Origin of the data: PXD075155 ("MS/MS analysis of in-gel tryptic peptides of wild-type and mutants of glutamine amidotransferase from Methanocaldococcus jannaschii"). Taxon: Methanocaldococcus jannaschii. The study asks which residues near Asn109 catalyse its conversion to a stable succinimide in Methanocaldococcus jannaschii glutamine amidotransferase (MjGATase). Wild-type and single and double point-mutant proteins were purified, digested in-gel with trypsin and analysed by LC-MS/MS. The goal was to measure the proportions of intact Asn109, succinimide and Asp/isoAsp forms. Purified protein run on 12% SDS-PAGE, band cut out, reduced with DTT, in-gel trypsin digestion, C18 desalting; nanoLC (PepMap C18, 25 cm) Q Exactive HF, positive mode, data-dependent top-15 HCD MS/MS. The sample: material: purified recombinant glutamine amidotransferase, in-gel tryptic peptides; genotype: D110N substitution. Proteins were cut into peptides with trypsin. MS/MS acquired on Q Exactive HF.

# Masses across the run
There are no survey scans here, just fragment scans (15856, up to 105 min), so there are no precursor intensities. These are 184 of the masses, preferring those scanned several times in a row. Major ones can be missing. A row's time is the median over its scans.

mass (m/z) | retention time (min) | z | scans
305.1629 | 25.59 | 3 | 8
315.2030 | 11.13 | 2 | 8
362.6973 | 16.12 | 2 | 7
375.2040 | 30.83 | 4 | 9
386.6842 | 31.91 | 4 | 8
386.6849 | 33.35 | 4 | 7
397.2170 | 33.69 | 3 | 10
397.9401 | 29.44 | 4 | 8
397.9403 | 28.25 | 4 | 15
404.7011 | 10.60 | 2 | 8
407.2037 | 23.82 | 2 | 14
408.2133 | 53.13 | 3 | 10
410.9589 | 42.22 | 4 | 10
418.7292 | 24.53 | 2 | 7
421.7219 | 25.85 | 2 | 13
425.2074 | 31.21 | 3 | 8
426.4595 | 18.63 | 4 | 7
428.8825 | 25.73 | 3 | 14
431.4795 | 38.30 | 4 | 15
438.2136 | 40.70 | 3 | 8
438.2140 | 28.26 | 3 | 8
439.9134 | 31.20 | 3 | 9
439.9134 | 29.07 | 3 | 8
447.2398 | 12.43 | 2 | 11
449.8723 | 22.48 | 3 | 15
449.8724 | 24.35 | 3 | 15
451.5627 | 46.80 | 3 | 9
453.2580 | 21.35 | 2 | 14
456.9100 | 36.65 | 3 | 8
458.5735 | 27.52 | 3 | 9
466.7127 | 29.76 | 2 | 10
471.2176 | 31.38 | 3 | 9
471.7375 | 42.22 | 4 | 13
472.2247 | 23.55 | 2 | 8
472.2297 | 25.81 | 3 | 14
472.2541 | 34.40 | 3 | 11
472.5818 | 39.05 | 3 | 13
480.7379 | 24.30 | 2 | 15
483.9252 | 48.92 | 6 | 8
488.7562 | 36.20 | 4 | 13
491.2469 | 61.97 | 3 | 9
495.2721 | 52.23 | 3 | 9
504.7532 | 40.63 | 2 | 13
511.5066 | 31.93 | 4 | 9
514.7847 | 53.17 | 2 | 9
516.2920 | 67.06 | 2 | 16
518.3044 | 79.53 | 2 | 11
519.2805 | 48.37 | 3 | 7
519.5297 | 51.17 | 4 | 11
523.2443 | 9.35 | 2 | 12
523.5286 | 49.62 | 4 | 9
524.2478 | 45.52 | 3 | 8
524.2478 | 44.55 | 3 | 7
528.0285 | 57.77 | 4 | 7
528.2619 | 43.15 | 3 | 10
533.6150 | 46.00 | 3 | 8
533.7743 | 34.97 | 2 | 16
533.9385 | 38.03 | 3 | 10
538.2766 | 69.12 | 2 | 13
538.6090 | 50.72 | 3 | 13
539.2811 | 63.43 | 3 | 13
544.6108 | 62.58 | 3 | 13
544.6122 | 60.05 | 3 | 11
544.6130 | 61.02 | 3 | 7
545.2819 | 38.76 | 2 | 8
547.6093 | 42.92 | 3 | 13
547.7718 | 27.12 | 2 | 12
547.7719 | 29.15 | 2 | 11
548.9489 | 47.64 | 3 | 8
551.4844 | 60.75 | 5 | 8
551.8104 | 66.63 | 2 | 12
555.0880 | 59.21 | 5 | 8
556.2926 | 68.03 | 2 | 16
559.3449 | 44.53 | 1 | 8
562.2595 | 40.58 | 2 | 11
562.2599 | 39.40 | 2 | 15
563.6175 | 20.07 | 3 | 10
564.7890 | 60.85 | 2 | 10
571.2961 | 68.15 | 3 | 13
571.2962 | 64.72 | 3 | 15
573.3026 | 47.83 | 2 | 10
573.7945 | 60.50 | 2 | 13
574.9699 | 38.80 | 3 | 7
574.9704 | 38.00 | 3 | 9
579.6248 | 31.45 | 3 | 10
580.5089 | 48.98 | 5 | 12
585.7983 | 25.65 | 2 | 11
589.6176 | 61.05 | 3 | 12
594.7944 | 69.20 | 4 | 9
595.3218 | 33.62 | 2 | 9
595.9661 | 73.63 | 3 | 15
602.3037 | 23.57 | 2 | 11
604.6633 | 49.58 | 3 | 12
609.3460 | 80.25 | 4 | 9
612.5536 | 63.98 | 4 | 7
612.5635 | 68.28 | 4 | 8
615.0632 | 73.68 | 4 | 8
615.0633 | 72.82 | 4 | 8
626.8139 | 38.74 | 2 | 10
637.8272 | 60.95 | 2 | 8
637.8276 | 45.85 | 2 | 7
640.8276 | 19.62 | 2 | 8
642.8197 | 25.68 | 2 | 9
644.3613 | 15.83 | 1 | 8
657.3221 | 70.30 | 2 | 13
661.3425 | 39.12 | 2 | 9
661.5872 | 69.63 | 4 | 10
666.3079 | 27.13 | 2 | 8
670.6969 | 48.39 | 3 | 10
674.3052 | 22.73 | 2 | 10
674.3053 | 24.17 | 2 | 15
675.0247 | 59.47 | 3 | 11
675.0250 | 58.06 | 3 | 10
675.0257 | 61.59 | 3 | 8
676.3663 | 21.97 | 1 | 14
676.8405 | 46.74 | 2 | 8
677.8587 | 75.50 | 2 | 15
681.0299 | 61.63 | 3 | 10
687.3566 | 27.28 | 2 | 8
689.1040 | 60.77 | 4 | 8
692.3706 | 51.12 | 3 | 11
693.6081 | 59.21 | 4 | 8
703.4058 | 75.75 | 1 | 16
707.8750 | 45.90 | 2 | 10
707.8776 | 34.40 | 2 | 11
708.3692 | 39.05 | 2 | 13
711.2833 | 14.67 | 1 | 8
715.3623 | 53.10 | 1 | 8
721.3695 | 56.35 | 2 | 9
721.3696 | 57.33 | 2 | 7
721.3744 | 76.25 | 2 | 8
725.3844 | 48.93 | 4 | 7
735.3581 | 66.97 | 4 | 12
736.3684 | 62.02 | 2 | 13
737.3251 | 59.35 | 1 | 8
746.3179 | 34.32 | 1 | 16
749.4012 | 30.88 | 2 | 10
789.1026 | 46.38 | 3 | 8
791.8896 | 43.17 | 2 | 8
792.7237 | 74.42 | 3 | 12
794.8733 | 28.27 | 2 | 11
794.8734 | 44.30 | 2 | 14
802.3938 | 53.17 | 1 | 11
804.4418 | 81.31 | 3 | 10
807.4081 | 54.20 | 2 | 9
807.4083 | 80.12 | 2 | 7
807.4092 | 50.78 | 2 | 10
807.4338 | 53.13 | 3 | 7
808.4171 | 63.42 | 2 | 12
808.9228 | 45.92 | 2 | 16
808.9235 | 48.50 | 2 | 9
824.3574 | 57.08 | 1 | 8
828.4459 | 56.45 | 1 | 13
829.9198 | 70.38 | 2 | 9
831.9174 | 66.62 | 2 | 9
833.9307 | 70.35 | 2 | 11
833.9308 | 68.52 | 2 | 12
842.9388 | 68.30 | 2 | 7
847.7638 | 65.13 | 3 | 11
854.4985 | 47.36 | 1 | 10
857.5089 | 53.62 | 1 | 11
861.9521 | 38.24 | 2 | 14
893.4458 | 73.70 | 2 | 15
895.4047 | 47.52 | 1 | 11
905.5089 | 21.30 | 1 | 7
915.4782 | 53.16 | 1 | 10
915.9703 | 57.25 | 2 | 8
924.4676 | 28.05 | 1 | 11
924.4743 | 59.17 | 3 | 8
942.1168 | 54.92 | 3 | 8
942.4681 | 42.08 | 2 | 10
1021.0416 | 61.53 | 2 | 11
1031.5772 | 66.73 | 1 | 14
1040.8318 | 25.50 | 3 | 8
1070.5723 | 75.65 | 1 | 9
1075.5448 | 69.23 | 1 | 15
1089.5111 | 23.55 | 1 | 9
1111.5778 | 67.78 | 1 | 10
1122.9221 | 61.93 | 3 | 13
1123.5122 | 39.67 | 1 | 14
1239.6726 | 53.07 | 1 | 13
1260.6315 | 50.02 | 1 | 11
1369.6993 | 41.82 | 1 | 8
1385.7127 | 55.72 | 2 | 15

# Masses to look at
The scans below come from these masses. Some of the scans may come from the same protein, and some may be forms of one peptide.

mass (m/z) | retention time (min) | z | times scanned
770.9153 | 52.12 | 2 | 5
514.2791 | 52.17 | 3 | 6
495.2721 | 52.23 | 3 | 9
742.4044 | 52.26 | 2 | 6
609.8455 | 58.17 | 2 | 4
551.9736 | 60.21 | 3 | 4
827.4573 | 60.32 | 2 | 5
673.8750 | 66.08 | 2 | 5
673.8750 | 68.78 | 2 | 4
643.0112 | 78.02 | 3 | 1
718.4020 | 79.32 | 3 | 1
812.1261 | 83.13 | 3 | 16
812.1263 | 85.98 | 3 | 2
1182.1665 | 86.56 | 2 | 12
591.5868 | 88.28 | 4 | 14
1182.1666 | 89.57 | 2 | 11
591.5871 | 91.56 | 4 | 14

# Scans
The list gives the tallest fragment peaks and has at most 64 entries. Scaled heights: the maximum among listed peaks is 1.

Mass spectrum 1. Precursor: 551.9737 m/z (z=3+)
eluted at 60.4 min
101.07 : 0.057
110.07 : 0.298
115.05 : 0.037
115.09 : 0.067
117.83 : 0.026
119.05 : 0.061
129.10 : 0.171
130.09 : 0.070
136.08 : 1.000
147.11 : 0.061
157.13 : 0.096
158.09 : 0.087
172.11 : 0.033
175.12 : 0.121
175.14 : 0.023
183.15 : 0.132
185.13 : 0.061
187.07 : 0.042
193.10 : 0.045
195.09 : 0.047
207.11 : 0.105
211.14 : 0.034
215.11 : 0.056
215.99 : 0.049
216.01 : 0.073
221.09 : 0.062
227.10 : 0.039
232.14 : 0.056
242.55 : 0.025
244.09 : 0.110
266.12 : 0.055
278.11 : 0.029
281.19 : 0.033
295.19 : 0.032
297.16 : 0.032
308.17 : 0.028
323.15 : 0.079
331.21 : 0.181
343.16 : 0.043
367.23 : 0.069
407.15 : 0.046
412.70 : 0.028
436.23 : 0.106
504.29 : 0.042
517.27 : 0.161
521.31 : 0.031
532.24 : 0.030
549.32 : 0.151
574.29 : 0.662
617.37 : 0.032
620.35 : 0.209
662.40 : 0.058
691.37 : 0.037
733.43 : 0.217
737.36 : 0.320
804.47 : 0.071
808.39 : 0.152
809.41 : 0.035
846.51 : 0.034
Annotated peaks: 175.12 [y_1] | 232.14 [y_2] | 331.21 [y_3] | 517.27 [y_5] | 574.29 [y_6] | 737.36 [y_7] | 808.39 [y_8] | 308.17 [b_3] | 436.23 [b_4] | 549.32 [b_5] | 662.40 [b_6] | 733.43 [b_7] | 846.51 [b_8] | 158.09 [y_1-NH3] | 215.11 [y_2-NH3] | 115.05 [int(GG)] | 157.13 [int(IA-CO)] | 185.13 [int(IA)] | 187.07 [int(GE)] | 193.10 [int(YG-CO)] | 195.09 [int(GH)] | 221.09 [int(YG)] | 244.09 [int(GGE)] | 266.12 [int(HQ)] | 278.11 [int(YGG)] | 323.15 [int(GHQ)] | 343.16 [int(GGEV)] | 407.15 [int(YGGE)] | 101.07 [immonium Q] | 110.07 [immonium H] | 136.08 [immonium Y]
Best candidate: LGHQLIALAYGGEVGR - 0.99

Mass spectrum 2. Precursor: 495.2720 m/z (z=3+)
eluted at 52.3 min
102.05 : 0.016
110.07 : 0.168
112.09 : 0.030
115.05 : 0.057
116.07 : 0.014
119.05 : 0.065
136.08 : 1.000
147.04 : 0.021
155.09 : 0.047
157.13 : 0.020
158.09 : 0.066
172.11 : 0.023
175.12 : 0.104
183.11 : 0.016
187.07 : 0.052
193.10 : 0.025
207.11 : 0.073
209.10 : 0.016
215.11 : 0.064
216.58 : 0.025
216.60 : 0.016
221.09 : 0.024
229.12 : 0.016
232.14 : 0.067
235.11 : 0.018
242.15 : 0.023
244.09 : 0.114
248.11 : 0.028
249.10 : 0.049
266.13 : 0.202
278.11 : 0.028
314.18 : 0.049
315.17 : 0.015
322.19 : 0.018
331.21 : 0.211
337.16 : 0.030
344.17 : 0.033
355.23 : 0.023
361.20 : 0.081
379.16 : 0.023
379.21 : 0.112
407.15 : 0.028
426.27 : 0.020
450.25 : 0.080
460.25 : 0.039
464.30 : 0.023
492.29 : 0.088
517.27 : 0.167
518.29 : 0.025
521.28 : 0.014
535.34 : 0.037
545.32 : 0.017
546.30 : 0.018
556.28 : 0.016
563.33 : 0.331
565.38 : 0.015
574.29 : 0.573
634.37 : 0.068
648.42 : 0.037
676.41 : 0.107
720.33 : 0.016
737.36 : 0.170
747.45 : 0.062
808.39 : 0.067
Compared with scan 1, the neutral mass is about 170.11 Da lighter. Shared peaks include that scan's y_1, y_2, y_3, y_5, y_6, y_7 and y_8. Moved by the same mass: scan 1's b_4 to 266.13 (b_2 here), b_5 to 379.21 (b_3 here), b_6 to 492.29 (b_4 here), b_7 to 563.33 (b_5 here), b_8 to 676.41 (b_6 here).
Annotated peaks: 175.12 [y_1] | 232.14 [y_2] | 331.21 [y_3] | 460.25 [y_4] | 517.27 [y_5] | 574.29 [y_6] | 737.36 [y_7] | 808.39 [y_8] | 266.13 [b_2] | 379.21 [b_3] | 492.29 [b_4] | 563.33 [b_5] | 676.41 [b_6] | 747.45 [b_7] | 158.09 [y_1-NH3] | 215.11 [y_2-NH3] | 314.18 [y_3-NH3] | 556.28 [y_6-H2O] | 720.33 [y_7-NH3] | 248.11 [b_2-H2O] | 249.10 [b_2-NH3] | 361.20 [b_3-H2O] | 545.32 [b_5-H2O] | 546.30 [b_5-NH3] | 464.30 [a_4] | 535.34 [a_5] | 648.42 [a_6] | 115.05 [int(GG)] | 187.07 [int(GE)] | 193.10 [int(YG-CO)] | 207.11 [int(AY-CO)] | 221.09 [int(YG)] | 229.12 [int(EV)] | 235.11 [int(AY)] | 242.15 [int(QL)] | 244.09 [int(GGE)] | 278.11 [int(YGG)] | 355.23 [int(QLI)] | 407.15 [int(YGGE)] | 426.27 [int(QLIA)] | 102.05 [immonium E] | 110.07 [immonium H] | 112.09 [immonium R-NH3] | 136.08 [immonium Y]
Best candidate: HQLIALAYGGEVGR - 0.99

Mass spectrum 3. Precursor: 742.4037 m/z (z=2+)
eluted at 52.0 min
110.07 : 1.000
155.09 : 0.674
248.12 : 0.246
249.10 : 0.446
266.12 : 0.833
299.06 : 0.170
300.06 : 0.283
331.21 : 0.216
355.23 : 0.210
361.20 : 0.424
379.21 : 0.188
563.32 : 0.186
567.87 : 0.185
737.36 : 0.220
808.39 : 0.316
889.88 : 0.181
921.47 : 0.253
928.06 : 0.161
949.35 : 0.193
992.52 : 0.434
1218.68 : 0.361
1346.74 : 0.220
The same neutral mass as scan 2, in a different charge state and at about the same time. Recurring here: scan 2's b_2, b_3, b_5, y_3, y_7 and y_8.
Annotated peaks: 331.21 [y_3] | 737.36 [y_7] | 808.39 [y_8] | 921.47 [y_9] | 992.52 [y_10] | 1218.68 [y_12] | 1346.74 [y_13] | 266.12 [b_2] | 379.21 [b_3] | 563.32 [b_5] | 248.12 [b_2-H2O] | 249.10 [b_2-NH3] | 361.20 [b_3-H2O] | 355.23 [int(QLI)] | 110.07 [immonium H]
Best candidate: HQLIALAYGGEVGR - 0.99

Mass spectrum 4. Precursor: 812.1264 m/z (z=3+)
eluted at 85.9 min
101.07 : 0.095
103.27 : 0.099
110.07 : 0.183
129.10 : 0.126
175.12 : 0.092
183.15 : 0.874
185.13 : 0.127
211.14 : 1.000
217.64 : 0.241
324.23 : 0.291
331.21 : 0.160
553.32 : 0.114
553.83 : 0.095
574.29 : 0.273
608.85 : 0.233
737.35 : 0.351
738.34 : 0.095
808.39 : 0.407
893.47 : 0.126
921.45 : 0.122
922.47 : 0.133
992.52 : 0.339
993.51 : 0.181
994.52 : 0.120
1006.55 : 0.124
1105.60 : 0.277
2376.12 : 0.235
Annotated peaks: 808.39 [y_8] | 992.52 [y_10] | 211.14 [b_2] | 324.23 [b_3] | 183.15 [a_2] | 185.13 [int(IA)] | 101.07 [immonium Q] | 110.07 [immonium H]
Best candidate: LPILGICLGHQLIALAYGGEVGRA - 0.60

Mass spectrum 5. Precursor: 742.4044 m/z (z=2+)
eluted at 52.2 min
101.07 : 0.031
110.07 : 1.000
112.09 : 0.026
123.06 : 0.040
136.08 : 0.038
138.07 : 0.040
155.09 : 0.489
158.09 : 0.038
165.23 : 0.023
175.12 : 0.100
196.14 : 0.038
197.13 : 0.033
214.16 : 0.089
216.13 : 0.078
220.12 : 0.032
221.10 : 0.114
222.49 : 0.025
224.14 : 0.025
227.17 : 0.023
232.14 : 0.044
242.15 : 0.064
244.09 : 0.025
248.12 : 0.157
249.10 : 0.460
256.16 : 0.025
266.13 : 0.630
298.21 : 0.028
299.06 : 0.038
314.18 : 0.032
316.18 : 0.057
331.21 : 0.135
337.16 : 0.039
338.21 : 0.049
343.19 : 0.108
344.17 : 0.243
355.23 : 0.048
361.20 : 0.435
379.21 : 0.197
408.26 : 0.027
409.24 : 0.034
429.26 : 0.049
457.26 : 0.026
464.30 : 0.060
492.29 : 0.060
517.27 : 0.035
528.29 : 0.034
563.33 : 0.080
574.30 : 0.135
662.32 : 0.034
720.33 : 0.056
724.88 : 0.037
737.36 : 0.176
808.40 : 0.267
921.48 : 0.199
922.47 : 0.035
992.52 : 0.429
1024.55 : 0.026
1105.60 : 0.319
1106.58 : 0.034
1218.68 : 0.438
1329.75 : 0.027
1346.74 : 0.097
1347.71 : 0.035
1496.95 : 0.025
Same neutral mass as scan 2, at another charge and at about the same time. Recurring here: scan 2's b_5, y_1, y_2, y_3, y_5, y_6, y_7 and y_8.
Annotated peaks: 175.12 [y_1] | 232.14 [y_2] | 331.21 [y_3] | 517.27 [y_5] | 574.30 [y_6] | 737.36 [y_7] | 808.40 [y_8] | 921.48 [y_9] | 992.52 [y_10] | 1105.60 [y_11] | 1218.68 [y_12] | 1346.74 [y_13] | 266.13 [b_2] | 379.21 [b_3] | 492.29 [b_4] | 563.33 [b_5] | 1024.55 [b_10] | 158.09 [y_1-NH3] | 314.18 [y_3-NH3] | 720.33 [y_7-NH3] | 248.12 [b_2-H2O] | 249.10 [b_2-NH3] | 361.20 [b_3-H2O] | 464.30 [a_4] | 214.16 [int(QL-CO)] | 227.17 [int(LI)] | 242.15 [int(QL)] | 244.09 [int(GGE)] | 256.16 [int(ALA)] | 298.21 [int(LIA)] | 355.23 [int(QLI)] | 101.07 [immonium Q] | 110.07 [immonium H] | 112.09 [immonium R-NH3] | 136.08 [immonium Y]
Best candidate: HQLIALAYGGEVGR - 0.99

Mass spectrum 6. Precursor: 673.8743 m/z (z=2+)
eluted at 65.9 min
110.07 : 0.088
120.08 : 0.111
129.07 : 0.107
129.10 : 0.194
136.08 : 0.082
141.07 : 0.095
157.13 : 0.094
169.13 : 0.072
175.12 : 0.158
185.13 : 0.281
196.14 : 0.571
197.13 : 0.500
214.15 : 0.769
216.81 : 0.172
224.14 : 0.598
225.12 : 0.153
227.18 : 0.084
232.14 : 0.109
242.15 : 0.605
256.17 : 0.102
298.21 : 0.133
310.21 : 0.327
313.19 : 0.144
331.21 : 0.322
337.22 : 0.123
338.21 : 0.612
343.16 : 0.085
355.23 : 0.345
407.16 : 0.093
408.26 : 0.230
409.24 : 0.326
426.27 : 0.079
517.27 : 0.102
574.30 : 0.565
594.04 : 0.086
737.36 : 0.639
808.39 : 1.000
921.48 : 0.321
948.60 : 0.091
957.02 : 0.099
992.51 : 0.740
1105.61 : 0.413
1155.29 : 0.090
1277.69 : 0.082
Against scan 3, this peptide measures about 137.06 Da lighter. Recurring here: that scan's y_3, y_7, y_8, y_9 and y_10. Moved by the same mass: scan 3's b_3 to 242.15 (b_2 here), b_5 to 426.27 (b_4 here).
Annotated peaks: 175.12 [y_1] | 232.14 [y_2] | 331.21 [y_3] | 517.27 [y_5] | 574.30 [y_6] | 737.36 [y_7] | 808.39 [y_8] | 921.48 [y_9] | 992.51 [y_10] | 1105.61 [y_11] | 242.15 [b_2] | 355.23 [b_3] | 426.27 [b_4] | 224.14 [b_2-H2O] | 225.12 [b_2-NH3] | 337.22 [b_3-H2O] | 338.21 [b_3-NH3] | 408.26 [b_4-H2O] | 409.24 [b_4-NH3] | 214.15 [a_2] | 157.13 [int(IA-CO)] | 185.13 [int(IA)] | 227.18 [int(LI)] | 256.17 [int(ALA)] | 298.21 [int(LIA)] | 343.16 [int(GGEV)] | 407.16 [int(YGGE)] | 136.08 [immonium Y]
Best candidate: QLIALAYGGEVGR - 0.99

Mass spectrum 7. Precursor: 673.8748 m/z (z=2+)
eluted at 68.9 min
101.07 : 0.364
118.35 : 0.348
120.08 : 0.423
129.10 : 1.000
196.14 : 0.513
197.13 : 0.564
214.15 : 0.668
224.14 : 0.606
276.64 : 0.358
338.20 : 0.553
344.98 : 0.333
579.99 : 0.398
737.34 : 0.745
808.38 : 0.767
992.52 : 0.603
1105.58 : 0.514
The same precursor as scan 6, but 3 min later. Recurring here: that scan's y_7, y_8 and y_10.
Annotated peaks: 737.34 [y_7] | 808.38 [y_8] | 992.52 [y_10] | 224.14 [b_2-H2O] | 338.20 [b_3-NH3] | 101.07 [a_1] | 214.15 [a_2]
Best candidate: QLIALAYGGEVGR - 0.80

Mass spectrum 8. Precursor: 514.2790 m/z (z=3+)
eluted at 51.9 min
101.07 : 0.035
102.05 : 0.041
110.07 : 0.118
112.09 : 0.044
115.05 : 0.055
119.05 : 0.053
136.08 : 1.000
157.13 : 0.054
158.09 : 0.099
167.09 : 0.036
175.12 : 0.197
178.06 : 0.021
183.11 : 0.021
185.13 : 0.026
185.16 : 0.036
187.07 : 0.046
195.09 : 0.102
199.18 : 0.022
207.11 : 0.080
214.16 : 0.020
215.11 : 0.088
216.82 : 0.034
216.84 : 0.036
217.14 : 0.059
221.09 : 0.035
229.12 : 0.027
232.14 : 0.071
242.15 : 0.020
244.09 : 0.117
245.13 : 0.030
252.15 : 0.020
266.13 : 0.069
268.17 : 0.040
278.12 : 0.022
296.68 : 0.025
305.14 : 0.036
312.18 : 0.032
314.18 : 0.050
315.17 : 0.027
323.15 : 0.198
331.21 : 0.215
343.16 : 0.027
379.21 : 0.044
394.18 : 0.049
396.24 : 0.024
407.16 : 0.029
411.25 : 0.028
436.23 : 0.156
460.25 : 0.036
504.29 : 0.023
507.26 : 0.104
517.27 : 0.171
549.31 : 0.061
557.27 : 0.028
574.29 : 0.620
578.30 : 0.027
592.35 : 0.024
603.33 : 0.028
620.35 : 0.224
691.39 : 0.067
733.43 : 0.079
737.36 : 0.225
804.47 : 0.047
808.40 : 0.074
Relative to scan 5, this peptide measures about 57.02 Da heavier. Shared peaks include that scan's y_1, y_2, y_3, y_5, y_6, y_7 and y_8. Shifted by that mass: scan 5's b_2 to 323.15 (b_3 here), b_3 to 436.23 (b_4 here), b_4 to 549.31 (b_5 here), b_5 to 620.35 (b_6 here).
Annotated peaks: 175.12 [y_1] | 232.14 [y_2] | 331.21 [y_3] | 460.25 [y_4] | 517.27 [y_5] | 574.29 [y_6] | 737.36 [y_7] | 808.40 [y_8] | 195.09 [b_2] | 323.15 [b_3] | 436.23 [b_4] | 549.31 [b_5] | 620.35 [b_6] | 733.43 [b_7] | 804.47 [b_8] | 158.09 [y_1-NH3] | 215.11 [y_2-NH3] | 314.18 [y_3-NH3] | 557.27 [y_6-NH3] | 305.14 [b_3-H2O] | 603.33 [b_6-NH3] | 167.09 [a_2] | 592.35 [a_6] | 115.05 [int(GG)] | 157.13 [int(IA-CO)] | 185.13 [int(IA)] | 187.07 [int(GE)] | 214.16 [int(QL-CO)] | 221.09 [int(YG)] | 229.12 [int(EV)] | 242.15 [int(QL)] | 244.09 [int(GGE)] | 266.13 [int(HQ)] | 278.12 [int(YGG)] | 343.16 [int(GGEV)] | 379.21 [int(HQL)] | 407.16 [int(YGGE)] | 101.07 [immonium Q] | 102.05 [immonium E] | 110.07 [immonium H] | 112.09 [immonium R-NH3] | 136.08 [immonium Y]
Best candidate: GHQLIALAYGGEVGR - 0.99

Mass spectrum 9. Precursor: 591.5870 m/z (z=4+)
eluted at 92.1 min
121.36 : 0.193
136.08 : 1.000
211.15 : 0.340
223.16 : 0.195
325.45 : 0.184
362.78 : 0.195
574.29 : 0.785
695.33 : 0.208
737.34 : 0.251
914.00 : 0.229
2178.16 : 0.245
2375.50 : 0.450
Annotated peaks: 574.29 [y_6] | 211.15 [b_2] | 136.08 [immonium Y]
Best candidate: LPILGICLGHQLIALAYGGEVGR - 0.60

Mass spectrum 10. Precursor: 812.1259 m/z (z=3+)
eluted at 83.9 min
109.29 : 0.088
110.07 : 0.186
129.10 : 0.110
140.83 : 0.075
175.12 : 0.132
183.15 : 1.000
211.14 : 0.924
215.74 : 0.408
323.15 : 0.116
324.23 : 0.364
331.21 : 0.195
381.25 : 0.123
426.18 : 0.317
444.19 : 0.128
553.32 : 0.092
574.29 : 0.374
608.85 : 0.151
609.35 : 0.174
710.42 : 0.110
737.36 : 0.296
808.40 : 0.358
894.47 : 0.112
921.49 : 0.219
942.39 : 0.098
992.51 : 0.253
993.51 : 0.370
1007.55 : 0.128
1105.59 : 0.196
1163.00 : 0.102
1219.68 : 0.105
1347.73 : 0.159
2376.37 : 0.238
Annotated peaks: 808.40 [y_8] | 992.51 [y_10] | 211.14 [b_2] | 324.23 [b_3] | 710.42 [b_7] | 183.15 [a_2] | 323.15 [int(GHQ)] | 381.25 [int(PILG)] | 110.07 [immonium H]
Best candidate: LPILGICLGHQLIALAYGGEVGRA - 0.60

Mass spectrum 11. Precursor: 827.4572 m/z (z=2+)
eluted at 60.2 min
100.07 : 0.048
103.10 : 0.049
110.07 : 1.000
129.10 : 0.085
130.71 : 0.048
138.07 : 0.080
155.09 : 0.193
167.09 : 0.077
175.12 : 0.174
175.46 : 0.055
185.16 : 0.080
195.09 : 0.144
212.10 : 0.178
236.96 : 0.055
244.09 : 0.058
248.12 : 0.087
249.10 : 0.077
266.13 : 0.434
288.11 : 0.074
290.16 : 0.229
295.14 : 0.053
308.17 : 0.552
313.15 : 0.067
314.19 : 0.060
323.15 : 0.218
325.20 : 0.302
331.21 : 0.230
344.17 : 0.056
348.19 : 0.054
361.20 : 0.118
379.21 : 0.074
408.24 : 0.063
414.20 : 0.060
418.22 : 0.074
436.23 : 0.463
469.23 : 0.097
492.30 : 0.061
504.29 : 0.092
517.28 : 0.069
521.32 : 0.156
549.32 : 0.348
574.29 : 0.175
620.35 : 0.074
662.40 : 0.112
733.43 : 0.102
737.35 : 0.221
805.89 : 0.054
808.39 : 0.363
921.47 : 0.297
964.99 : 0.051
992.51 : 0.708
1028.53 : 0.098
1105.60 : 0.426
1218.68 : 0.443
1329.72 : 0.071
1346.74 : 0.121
Same neutral mass as scan 1, in a different charge state and at about the same time. Recurring here: scan 1's b_6, b_7, y_1, y_3, y_5, y_6, y_7 and y_8.
Annotated peaks: 175.12 [y_1] | 331.21 [y_3] | 517.28 [y_5] | 574.29 [y_6] | 737.35 [y_7] | 808.39 [y_8] | 921.47 [y_9] | 992.51 [y_10] | 1105.60 [y_11] | 1218.68 [y_12] | 1346.74 [y_13] | 308.17 [b_3] | 436.23 [b_4] | 549.32 [b_5] | 662.40 [b_6] | 733.43 [b_7] | 314.19 [y_3-NH3] | 1329.72 [y_13-NH3] | 290.16 [b_3-H2O] | 418.22 [b_4-H2O] | 167.09 [int(GH-CO)] | 195.09 [int(GH)] | 244.09 [int(GGE)] | 266.13 [int(HQ)] | 323.15 [int(GHQ)] | 348.19 [int(LAY)] | 379.21 [int(HQL)] | 110.07 [immonium H]
Best candidate: LGHQLIALAYGGEVGR - 0.99

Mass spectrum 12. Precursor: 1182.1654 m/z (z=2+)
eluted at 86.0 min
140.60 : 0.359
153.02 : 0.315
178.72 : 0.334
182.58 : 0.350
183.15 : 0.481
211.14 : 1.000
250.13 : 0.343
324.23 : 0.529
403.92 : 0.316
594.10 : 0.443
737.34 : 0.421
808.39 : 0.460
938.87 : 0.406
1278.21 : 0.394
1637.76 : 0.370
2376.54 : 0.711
Annotated peaks: 737.34 [y_7] | 808.39 [y_8] | 211.14 [b_2] | 324.23 [b_3] | 183.15 [a_2]
Best candidate: LPILGICLGHQLIALAYGGEVGR - 0.60

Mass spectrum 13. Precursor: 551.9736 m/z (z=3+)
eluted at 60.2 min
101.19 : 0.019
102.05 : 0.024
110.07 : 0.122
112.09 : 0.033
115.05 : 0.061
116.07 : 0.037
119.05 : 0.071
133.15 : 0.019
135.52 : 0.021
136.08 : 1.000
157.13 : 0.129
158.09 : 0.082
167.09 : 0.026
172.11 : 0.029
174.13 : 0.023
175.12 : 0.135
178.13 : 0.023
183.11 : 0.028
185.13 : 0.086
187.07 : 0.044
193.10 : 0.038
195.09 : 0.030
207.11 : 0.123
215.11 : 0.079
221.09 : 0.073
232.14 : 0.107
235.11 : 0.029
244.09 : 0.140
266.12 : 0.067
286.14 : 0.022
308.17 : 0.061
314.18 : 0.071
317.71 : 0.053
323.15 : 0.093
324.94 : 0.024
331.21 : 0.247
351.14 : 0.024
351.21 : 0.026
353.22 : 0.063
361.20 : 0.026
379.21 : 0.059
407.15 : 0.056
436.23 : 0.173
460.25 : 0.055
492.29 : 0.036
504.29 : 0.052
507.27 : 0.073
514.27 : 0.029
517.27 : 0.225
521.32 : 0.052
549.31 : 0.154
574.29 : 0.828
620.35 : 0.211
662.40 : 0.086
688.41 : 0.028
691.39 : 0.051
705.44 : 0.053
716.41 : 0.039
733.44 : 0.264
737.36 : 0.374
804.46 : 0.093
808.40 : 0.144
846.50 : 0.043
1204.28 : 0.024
Same precursor as scan 1 and at about the same time. Shared peaks include that scan's b_7, y_1, y_2, y_3, y_5, y_6, y_7 and y_8.
Annotated peaks: 175.12 [y_1] | 232.14 [y_2] | 331.21 [y_3] | 460.25 [y_4] | 517.27 [y_5] | 574.29 [y_6] | 737.36 [y_7] | 808.40 [y_8] | 308.17 [b_3] | 436.23 [b_4] | 549.31 [b_5] | 662.40 [b_6] | 733.44 [b_7] | 158.09 [y_1-NH3] | 215.11 [y_2-NH3] | 314.18 [y_3-NH3] | 716.41 [b_7-NH3] | 521.32 [a_5] | 705.44 [a_7] | 115.05 [int(GG)] | 157.13 [int(IA-CO)] | 167.09 [int(GH-CO)] | 185.13 [int(IA)] | 187.07 [int(GE)] | 193.10 [int(YG-CO)] | 195.09 [int(GH)] | 207.11 [int(AY-CO)] | 221.09 [int(YG)] | 235.11 [int(AY)] | 244.09 [int(GGE)] | 266.12 [int(HQ)] | 286.14 [int(GEV)] | 323.15 [int(GHQ)] | 379.21 [int(HQL)] | 407.15 [int(YGGE)] | 492.29 [int(HQLI)] | 102.05 [immonium E] | 110.07 [immonium H] | 112.09 [immonium R-NH3] | 136.08 [immonium Y]
Best candidate: LGHQLIALAYGGEVGR - 0.99

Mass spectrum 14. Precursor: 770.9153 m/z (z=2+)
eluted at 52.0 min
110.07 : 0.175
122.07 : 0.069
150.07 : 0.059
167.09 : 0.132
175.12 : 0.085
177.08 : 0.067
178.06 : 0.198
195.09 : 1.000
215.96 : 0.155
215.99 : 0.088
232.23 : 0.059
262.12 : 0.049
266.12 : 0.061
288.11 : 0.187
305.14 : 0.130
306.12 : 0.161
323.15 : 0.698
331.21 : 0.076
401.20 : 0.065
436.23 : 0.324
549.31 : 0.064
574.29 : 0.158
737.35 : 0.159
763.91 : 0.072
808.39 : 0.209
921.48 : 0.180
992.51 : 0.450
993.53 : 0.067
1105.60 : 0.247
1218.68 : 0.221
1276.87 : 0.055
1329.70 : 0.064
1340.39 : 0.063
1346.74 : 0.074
Same neutral mass as scan 8, in a different charge state and at about the same time. Recurring here: scan 8's b_3, b_4, b_5, y_1, y_3, y_6, y_7 and y_8.
Annotated peaks: 175.12 [y_1] | 331.21 [y_3] | 574.29 [y_6] | 737.35 [y_7] | 808.39 [y_8] | 921.48 [y_9] | 992.51 [y_10] | 1105.60 [y_11] | 1218.68 [y_12] | 1346.74 [y_13] | 195.09 [b_2] | 323.15 [b_3] | 436.23 [b_4] | 549.31 [b_5] | 1329.70 [y_13-NH3] | 177.08 [b_2-H2O] | 305.14 [b_3-H2O] | 306.12 [b_3-NH3] | 167.09 [a_2] | 266.12 [int(HQ)] | 110.07 [immonium H]
Best candidate: GHQLIALAYGGEVGR - 0.99

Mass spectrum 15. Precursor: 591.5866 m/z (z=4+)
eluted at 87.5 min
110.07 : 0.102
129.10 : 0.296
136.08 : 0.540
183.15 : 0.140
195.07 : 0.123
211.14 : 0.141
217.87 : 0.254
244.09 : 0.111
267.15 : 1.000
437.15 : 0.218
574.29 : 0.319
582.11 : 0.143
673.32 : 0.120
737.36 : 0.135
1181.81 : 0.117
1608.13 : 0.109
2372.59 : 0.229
Annotated peaks: 574.29 [y_6] | 737.36 [y_7] | 211.14 [b_2] | 183.15 [a_2] | 244.09 [int(GGE)] | 110.07 [immonium H] | 136.08 [immonium Y]
Best candidate: LPILGICLGHQLIALAYGGEVGR - 0.60

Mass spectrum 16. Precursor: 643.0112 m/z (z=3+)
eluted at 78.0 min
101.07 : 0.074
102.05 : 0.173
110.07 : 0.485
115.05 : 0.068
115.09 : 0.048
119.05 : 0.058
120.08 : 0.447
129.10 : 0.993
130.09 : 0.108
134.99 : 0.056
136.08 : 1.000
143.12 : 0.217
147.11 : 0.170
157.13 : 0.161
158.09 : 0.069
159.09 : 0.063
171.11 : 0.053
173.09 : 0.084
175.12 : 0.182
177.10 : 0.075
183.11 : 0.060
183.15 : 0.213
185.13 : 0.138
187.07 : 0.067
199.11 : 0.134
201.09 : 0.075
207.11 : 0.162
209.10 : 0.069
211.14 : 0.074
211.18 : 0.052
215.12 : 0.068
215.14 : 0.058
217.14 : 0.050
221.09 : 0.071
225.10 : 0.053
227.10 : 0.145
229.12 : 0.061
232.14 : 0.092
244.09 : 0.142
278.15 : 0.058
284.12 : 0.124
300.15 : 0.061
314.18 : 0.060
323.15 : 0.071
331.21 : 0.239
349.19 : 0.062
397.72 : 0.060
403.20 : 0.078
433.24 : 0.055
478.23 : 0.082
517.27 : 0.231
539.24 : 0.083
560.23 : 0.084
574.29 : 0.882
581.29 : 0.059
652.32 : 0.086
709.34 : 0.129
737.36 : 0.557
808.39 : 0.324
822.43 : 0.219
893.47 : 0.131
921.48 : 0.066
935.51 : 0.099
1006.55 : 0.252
Compared with scan 11, the neutral mass is about 273.11 Da heavier. Recurring here: scan 11's y_1, y_3, y_5, y_6, y_7, y_8 and y_9. Shifted by that mass: scan 11's b_3 to 581.29 (b_6 here), b_4 to 709.34 (b_7 here), b_5 to 822.43 (b_8 here), b_6 to 935.51 (b_9 here), b_7 to 1006.55 (b_10 here).
Annotated peaks: 175.12 [y_1] | 232.14 [y_2] | 331.21 [y_3] | 517.27 [y_5] | 574.29 [y_6] | 737.36 [y_7] | 808.39 [y_8] | 921.48 [y_9] | 171.11 [b_2] | 581.29 [b_6] | 709.34 [b_7] | 822.43 [b_8] | 935.51 [b_9] | 1006.55 [b_10] | 158.09 [y_1-NH3] | 215.12 [y_2-NH3] | 314.18 [y_3-NH3] | 143.12 [a_2] | 115.05 [int(GG)] | 157.13 [int(IA-CO)] | 185.13 [int(IA)] | 187.07 [int(GE)] | 221.09 [int(YG)] | 229.12 [int(EV)] | 244.09 [int(GGE)] | 323.15 [int(GHQ)] | 101.07 [immonium Q] | 102.05 [immonium E] | 110.07 [immonium H] | 136.08 [immonium Y]
Best candidate: GICLGHQLIALAYGGEVGR - 0.99

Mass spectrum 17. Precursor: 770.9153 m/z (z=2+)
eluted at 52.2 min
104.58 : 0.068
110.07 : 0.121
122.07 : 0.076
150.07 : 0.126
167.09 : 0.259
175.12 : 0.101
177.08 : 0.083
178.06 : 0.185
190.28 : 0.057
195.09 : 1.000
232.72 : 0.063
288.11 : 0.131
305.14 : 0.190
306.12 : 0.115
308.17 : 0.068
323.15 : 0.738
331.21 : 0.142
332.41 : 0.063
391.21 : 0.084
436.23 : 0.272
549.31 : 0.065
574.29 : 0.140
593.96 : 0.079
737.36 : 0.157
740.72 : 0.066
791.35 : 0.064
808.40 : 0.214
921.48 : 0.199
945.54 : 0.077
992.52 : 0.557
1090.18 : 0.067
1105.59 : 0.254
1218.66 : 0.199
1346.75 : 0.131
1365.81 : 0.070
The same precursor as scan 14 and at about the same time. The peaks in common include scan 14's y_3, y_6, y_7, y_8, y_9, y_10, y_11 and y_13.
Annotated peaks: 175.12 [y_1] | 331.21 [y_3] | 574.29 [y_6] | 737.36 [y_7] | 808.40 [y_8] | 921.48 [y_9] | 992.52 [y_10] | 1105.59 [y_11] | 1346.75 [y_13] | 195.09 [b_2] | 323.15 [b_3] | 436.23 [b_4] | 549.31 [b_5] | 177.08 [b_2-H2O] | 305.14 [b_3-H2O] | 306.12 [b_3-NH3] | 167.09 [a_2] | 110.07 [immonium H]
Best candidate: GHQLIALAYGGEVGR - 0.99

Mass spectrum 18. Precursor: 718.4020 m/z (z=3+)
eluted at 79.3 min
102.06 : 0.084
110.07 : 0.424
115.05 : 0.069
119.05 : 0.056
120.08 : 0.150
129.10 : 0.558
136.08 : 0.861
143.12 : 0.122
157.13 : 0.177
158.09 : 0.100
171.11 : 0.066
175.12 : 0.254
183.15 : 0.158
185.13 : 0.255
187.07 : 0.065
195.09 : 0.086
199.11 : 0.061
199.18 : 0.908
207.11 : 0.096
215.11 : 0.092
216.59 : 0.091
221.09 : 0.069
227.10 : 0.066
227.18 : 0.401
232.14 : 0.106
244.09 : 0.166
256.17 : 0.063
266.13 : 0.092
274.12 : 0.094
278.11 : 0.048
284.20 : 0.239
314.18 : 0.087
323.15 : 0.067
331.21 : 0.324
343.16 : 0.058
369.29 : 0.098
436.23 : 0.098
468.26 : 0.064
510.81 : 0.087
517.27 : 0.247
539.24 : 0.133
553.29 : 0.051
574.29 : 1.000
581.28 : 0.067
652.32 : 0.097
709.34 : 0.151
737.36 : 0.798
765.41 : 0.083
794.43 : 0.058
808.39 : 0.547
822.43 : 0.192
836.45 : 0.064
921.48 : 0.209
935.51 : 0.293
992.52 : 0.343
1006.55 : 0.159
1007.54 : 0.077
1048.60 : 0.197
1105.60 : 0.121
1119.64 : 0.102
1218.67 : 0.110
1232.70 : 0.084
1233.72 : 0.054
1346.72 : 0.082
Relative to scan 16, the neutral mass is about 226.17 Da heavier. Shared peaks include that scan's y_1, y_2, y_3, y_5, y_6, y_7, y_8 and y_9. Shifted by that mass: that scan's b_7 to 935.51 (b_9 here), b_8 to 1048.60 (b_10 here).
Annotated peaks: 175.12 [y_1] | 232.14 [y_2] | 331.21 [y_3] | 517.27 [y_5] | 574.29 [y_6] | 737.36 [y_7] | 808.39 [y_8] | 921.48 [y_9] | 992.52 [y_10] | 1105.60 [y_11] | 1218.67 [y_12] | 227.18 [b_2] | 284.20 [b_3] | 935.51 [b_9] | 468.26 [b_9++] | 1048.60 [b_10] | 158.09 [y_1-NH3] | 215.11 [y_2-NH3] | 314.18 [y_3-NH3] | 199.18 [a_2] | 115.05 [int(GG)] | 143.12 [int(LG-CO)] | 157.13 [int(IA-CO)] | 171.11 [int(LG)] | 185.13 [int(IA)] | 187.07 [int(GE)] | 195.09 [int(GH)] | 221.09 [int(YG)] | 244.09 [int(GGE)] | 256.17 [int(ALA)] | 266.13 [int(HQ)] | 274.12 [int(GIC)] | 278.11 [int(YGG)] | 323.15 [int(GHQ)] | 343.16 [int(GGEV)] | 436.23 [int(LGHQ)] | 102.06 [immonium E] | 110.07 [immonium H] | 136.08 [immonium Y]
Best candidate: ILGICLGHQLIALAYGGEVGR - 0.99

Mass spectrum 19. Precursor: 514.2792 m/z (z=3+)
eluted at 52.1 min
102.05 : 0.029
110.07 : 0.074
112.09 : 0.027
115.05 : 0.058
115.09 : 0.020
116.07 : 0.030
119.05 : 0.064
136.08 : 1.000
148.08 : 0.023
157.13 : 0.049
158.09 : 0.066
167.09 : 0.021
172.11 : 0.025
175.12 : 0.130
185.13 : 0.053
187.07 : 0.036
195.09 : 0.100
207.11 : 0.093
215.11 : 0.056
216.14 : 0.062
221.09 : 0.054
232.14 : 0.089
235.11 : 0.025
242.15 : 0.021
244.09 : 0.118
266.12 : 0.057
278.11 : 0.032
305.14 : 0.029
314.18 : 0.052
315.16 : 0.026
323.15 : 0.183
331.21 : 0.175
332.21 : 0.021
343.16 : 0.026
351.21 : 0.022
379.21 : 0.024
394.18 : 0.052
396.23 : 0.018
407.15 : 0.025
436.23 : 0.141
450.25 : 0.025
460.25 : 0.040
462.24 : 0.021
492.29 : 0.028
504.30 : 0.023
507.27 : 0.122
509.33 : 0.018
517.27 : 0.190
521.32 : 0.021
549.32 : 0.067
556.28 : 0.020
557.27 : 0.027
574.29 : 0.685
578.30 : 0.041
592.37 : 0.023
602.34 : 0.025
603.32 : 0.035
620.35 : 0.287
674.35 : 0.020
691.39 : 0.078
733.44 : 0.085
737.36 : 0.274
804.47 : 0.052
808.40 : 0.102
Same neutral mass as scan 14, in a different charge state and at about the same time. Recurring here: scan 14's b_3, b_4, b_5, y_1, y_3, y_6, y_7 and y_8.
Annotated peaks: 175.12 [y_1] | 232.14 [y_2] | 331.21 [y_3] | 460.25 [y_4] | 517.27 [y_5] | 574.29 [y_6] | 737.36 [y_7] | 808.40 [y_8] | 195.09 [b_2] | 323.15 [b_3] | 436.23 [b_4] | 549.32 [b_5] | 620.35 [b_6] | 733.44 [b_7] | 804.47 [b_8] | 158.09 [y_1-NH3] | 215.11 [y_2-NH3] | 314.18 [y_3-NH3] | 557.27 [y_6-NH3] | 305.14 [b_3-H2O] | 602.34 [b_6-H2O] | 603.32 [b_6-NH3] | 167.09 [a_2] | 521.32 [a_5] | 115.05 [int(GG)] | 157.13 [int(IA-CO)] | 185.13 [int(IA)] | 187.07 [int(GE)] | 207.11 [int(AY-CO)] | 221.09 [int(YG)] | 235.11 [int(AY)] | 242.15 [int(QL)] | 244.09 [int(GGE)] | 266.12 [int(HQ)] | 278.11 [int(YGG)] | 343.16 [int(GGEV)] | 379.21 [int(HQL)] | 407.15 [int(YGGE)] | 492.29 [int(HQLI)] | 102.05 [immonium E] | 110.07 [immonium H] | 112.09 [immonium R-NH3] | 136.08 [immonium Y]
Best candidate: GHQLIALAYGGEVGR - 0.99

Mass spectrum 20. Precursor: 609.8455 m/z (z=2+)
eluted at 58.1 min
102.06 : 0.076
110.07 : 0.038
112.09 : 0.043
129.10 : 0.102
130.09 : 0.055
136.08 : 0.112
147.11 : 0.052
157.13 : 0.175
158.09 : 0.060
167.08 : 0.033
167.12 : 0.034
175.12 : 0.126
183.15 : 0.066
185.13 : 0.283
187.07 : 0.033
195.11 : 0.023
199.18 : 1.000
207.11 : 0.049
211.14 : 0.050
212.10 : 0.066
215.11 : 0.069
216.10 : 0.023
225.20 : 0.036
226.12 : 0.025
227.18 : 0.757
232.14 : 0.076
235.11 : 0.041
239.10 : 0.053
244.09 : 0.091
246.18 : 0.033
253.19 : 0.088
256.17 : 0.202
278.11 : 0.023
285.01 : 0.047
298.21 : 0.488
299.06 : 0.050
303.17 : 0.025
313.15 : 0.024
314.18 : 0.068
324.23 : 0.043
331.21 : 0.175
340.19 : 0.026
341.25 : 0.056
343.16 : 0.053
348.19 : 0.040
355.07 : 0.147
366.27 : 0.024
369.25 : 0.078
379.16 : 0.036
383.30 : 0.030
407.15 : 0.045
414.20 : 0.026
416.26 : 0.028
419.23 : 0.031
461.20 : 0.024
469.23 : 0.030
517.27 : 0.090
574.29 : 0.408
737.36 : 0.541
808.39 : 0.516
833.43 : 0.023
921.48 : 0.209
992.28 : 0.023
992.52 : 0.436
Against scan 6, this peptide measures about 128.06 Da lighter. The peaks in common include scan 6's y_2, y_3, y_5, y_6, y_7, y_8, y_9 and y_10. Moved by the same mass: scan 6's b_3 to 227.18 (b_2 here), b_4 to 298.21 (b_3 here).
Annotated peaks: 175.12 [y_1] | 232.14 [y_2] | 331.21 [y_3] | 517.27 [y_5] | 574.29 [y_6] | 737.36 [y_7] | 808.39 [y_8] | 921.48 [y_9] | 992.52 [y_10] | 227.18 [b_2] | 298.21 [b_3] | 158.09 [y_1-NH3] | 215.11 [y_2-NH3] | 314.18 [y_3-NH3] | 199.18 [a_2] | 157.13 [int(IA-CO)] | 185.13 [int(IA)] | 187.07 [int(GE)] | 207.11 [int(AY-CO)] | 235.11 [int(AY)] | 244.09 [int(GGE)] | 256.17 [int(ALA)] | 278.11 [int(YGG)] | 343.16 [int(GGEV)] | 348.19 [int(LAY)] | 369.25 [int(IALA)] | 407.15 [int(YGGE)] | 419.23 [int(ALAY)] | 102.06 [immonium E] | 112.09 [immonium R-NH3] | 136.08 [immonium Y]
Best candidate: LIALAYGGEVGR - 0.99

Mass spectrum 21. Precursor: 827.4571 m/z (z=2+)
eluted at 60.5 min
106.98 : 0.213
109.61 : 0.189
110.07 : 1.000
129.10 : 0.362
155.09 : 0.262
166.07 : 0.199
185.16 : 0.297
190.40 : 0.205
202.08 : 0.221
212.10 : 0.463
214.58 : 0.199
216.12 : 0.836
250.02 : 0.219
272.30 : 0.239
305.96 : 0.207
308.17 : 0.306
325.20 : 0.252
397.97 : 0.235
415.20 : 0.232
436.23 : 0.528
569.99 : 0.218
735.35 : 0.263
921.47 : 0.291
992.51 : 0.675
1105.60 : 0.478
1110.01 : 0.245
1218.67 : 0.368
Same precursor as scan 11 and at about the same time. Shared peaks include scan 11's b_3, b_4, y_9, y_10, y_11 and y_12.
Annotated peaks: 921.47 [y_9] | 992.51 [y_10] | 1105.60 [y_11] | 1218.67 [y_12] | 308.17 [b_3] | 436.23 [b_4] | 110.07 [immonium H]
Best candidate: LGHQLIALAYGGEVGR - 0.90

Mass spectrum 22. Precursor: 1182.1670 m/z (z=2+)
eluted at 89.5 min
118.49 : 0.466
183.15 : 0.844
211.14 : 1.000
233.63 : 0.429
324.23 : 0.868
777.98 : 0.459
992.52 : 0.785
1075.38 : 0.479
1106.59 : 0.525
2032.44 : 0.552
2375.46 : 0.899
Annotated peaks: 992.52 [y_10] | 211.14 [b_2] | 324.23 [b_3] | 183.15 [a_2]
Best candidate: LPILGICLGHQLIALAYGGEVGR - 0.60

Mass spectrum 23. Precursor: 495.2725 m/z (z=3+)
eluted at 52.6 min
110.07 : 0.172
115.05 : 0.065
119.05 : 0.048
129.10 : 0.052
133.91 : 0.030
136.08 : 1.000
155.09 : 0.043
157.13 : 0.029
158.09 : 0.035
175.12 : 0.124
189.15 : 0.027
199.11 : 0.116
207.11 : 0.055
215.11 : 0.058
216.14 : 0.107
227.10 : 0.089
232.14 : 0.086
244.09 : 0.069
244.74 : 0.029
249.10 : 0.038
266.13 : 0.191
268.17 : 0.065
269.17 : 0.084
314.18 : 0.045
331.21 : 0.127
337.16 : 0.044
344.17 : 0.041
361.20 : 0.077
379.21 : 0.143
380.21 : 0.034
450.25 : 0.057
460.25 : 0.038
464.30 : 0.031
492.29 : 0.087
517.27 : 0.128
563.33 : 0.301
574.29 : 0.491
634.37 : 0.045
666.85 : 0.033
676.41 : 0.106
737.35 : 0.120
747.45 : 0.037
The same neutral mass as scan 5, in a different charge state and at about the same time. Shared peaks include that scan's b_4, b_5, y_1, y_2, y_3, y_5, y_6 and y_7.
Annotated peaks: 175.12 [y_1] | 232.14 [y_2] | 331.21 [y_3] | 460.25 [y_4] | 517.27 [y_5] | 574.29 [y_6] | 737.35 [y_7] | 266.13 [b_2] | 379.21 [b_3] | 492.29 [b_4] | 563.33 [b_5] | 676.41 [b_6] | 747.45 [b_7] | 158.09 [y_1-NH3] | 215.11 [y_2-NH3] | 314.18 [y_3-NH3] | 249.10 [b_2-NH3] | 361.20 [b_3-H2O] | 464.30 [a_4] | 115.05 [int(GG)] | 244.09 [int(GGE)] | 110.07 [immonium H] | 136.08 [immonium Y]
Best candidate: HQLIALAYGGEVGR - 0.99

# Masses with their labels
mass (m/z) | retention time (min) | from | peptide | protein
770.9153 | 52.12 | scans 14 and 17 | GHQLIALAYGGEVGR | guaAA
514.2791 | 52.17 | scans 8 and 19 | GHQLIALAYGGEVGR | guaAA
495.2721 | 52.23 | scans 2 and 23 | HQLIALAYGGEVGR | guaAA
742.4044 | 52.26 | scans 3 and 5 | HQLIALAYGGEVGR | guaAA
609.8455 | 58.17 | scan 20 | LIALAYGGEVGR | guaAA
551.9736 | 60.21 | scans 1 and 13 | LGHQLIALAYGGEVGR | guaAA
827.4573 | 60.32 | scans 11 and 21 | LGHQLIALAYGGEVGR | guaAA
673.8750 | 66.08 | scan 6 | QLIALAYGGEVGR | guaAA
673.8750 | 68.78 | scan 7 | QLIALAYGGEVGR (uncertain) | guaAA, if the peptide is right
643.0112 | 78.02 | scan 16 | GICLGHQLIALAYGGEVGR | guaAA
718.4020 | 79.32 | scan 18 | ILGICLGHQLIALAYGGEVGR | guaAA
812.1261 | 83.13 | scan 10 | LPILGICLGHQLIALAYGGEVGRA (uncertain) | guaAA, if the peptide is right
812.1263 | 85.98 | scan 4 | LPILGICLGHQLIALAYGGEVGRA (uncertain) | guaAA, if the peptide is right
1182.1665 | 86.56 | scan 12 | LPILGICLGHQLIALAYGGEVGR (uncertain) | guaAA, if the peptide is right
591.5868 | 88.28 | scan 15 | LPILGICLGHQLIALAYGGEVGR (uncertain) | guaAA, if the peptide is right
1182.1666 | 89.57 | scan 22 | LPILGICLGHQLIALAYGGEVGR (uncertain) | guaAA, if the peptide is right
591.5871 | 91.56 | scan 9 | LPILGICLGHQLIALAYGGEVGR (uncertain) | guaAA, if the peptide is right

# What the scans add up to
- Scans 1, 2, 3, 5, 6, 8, 11, 13, 14, 16, 17, 18, 19, 20, 21 and 23: 7 peptides of GMP synthase [glutamine-hydrolyzing] subunit A (guaAA, Q58970). These scans cover residues 72-92 of its 188 residues. Scans 4, 7, 9, 10, 12, 15 and 22 may belong here too.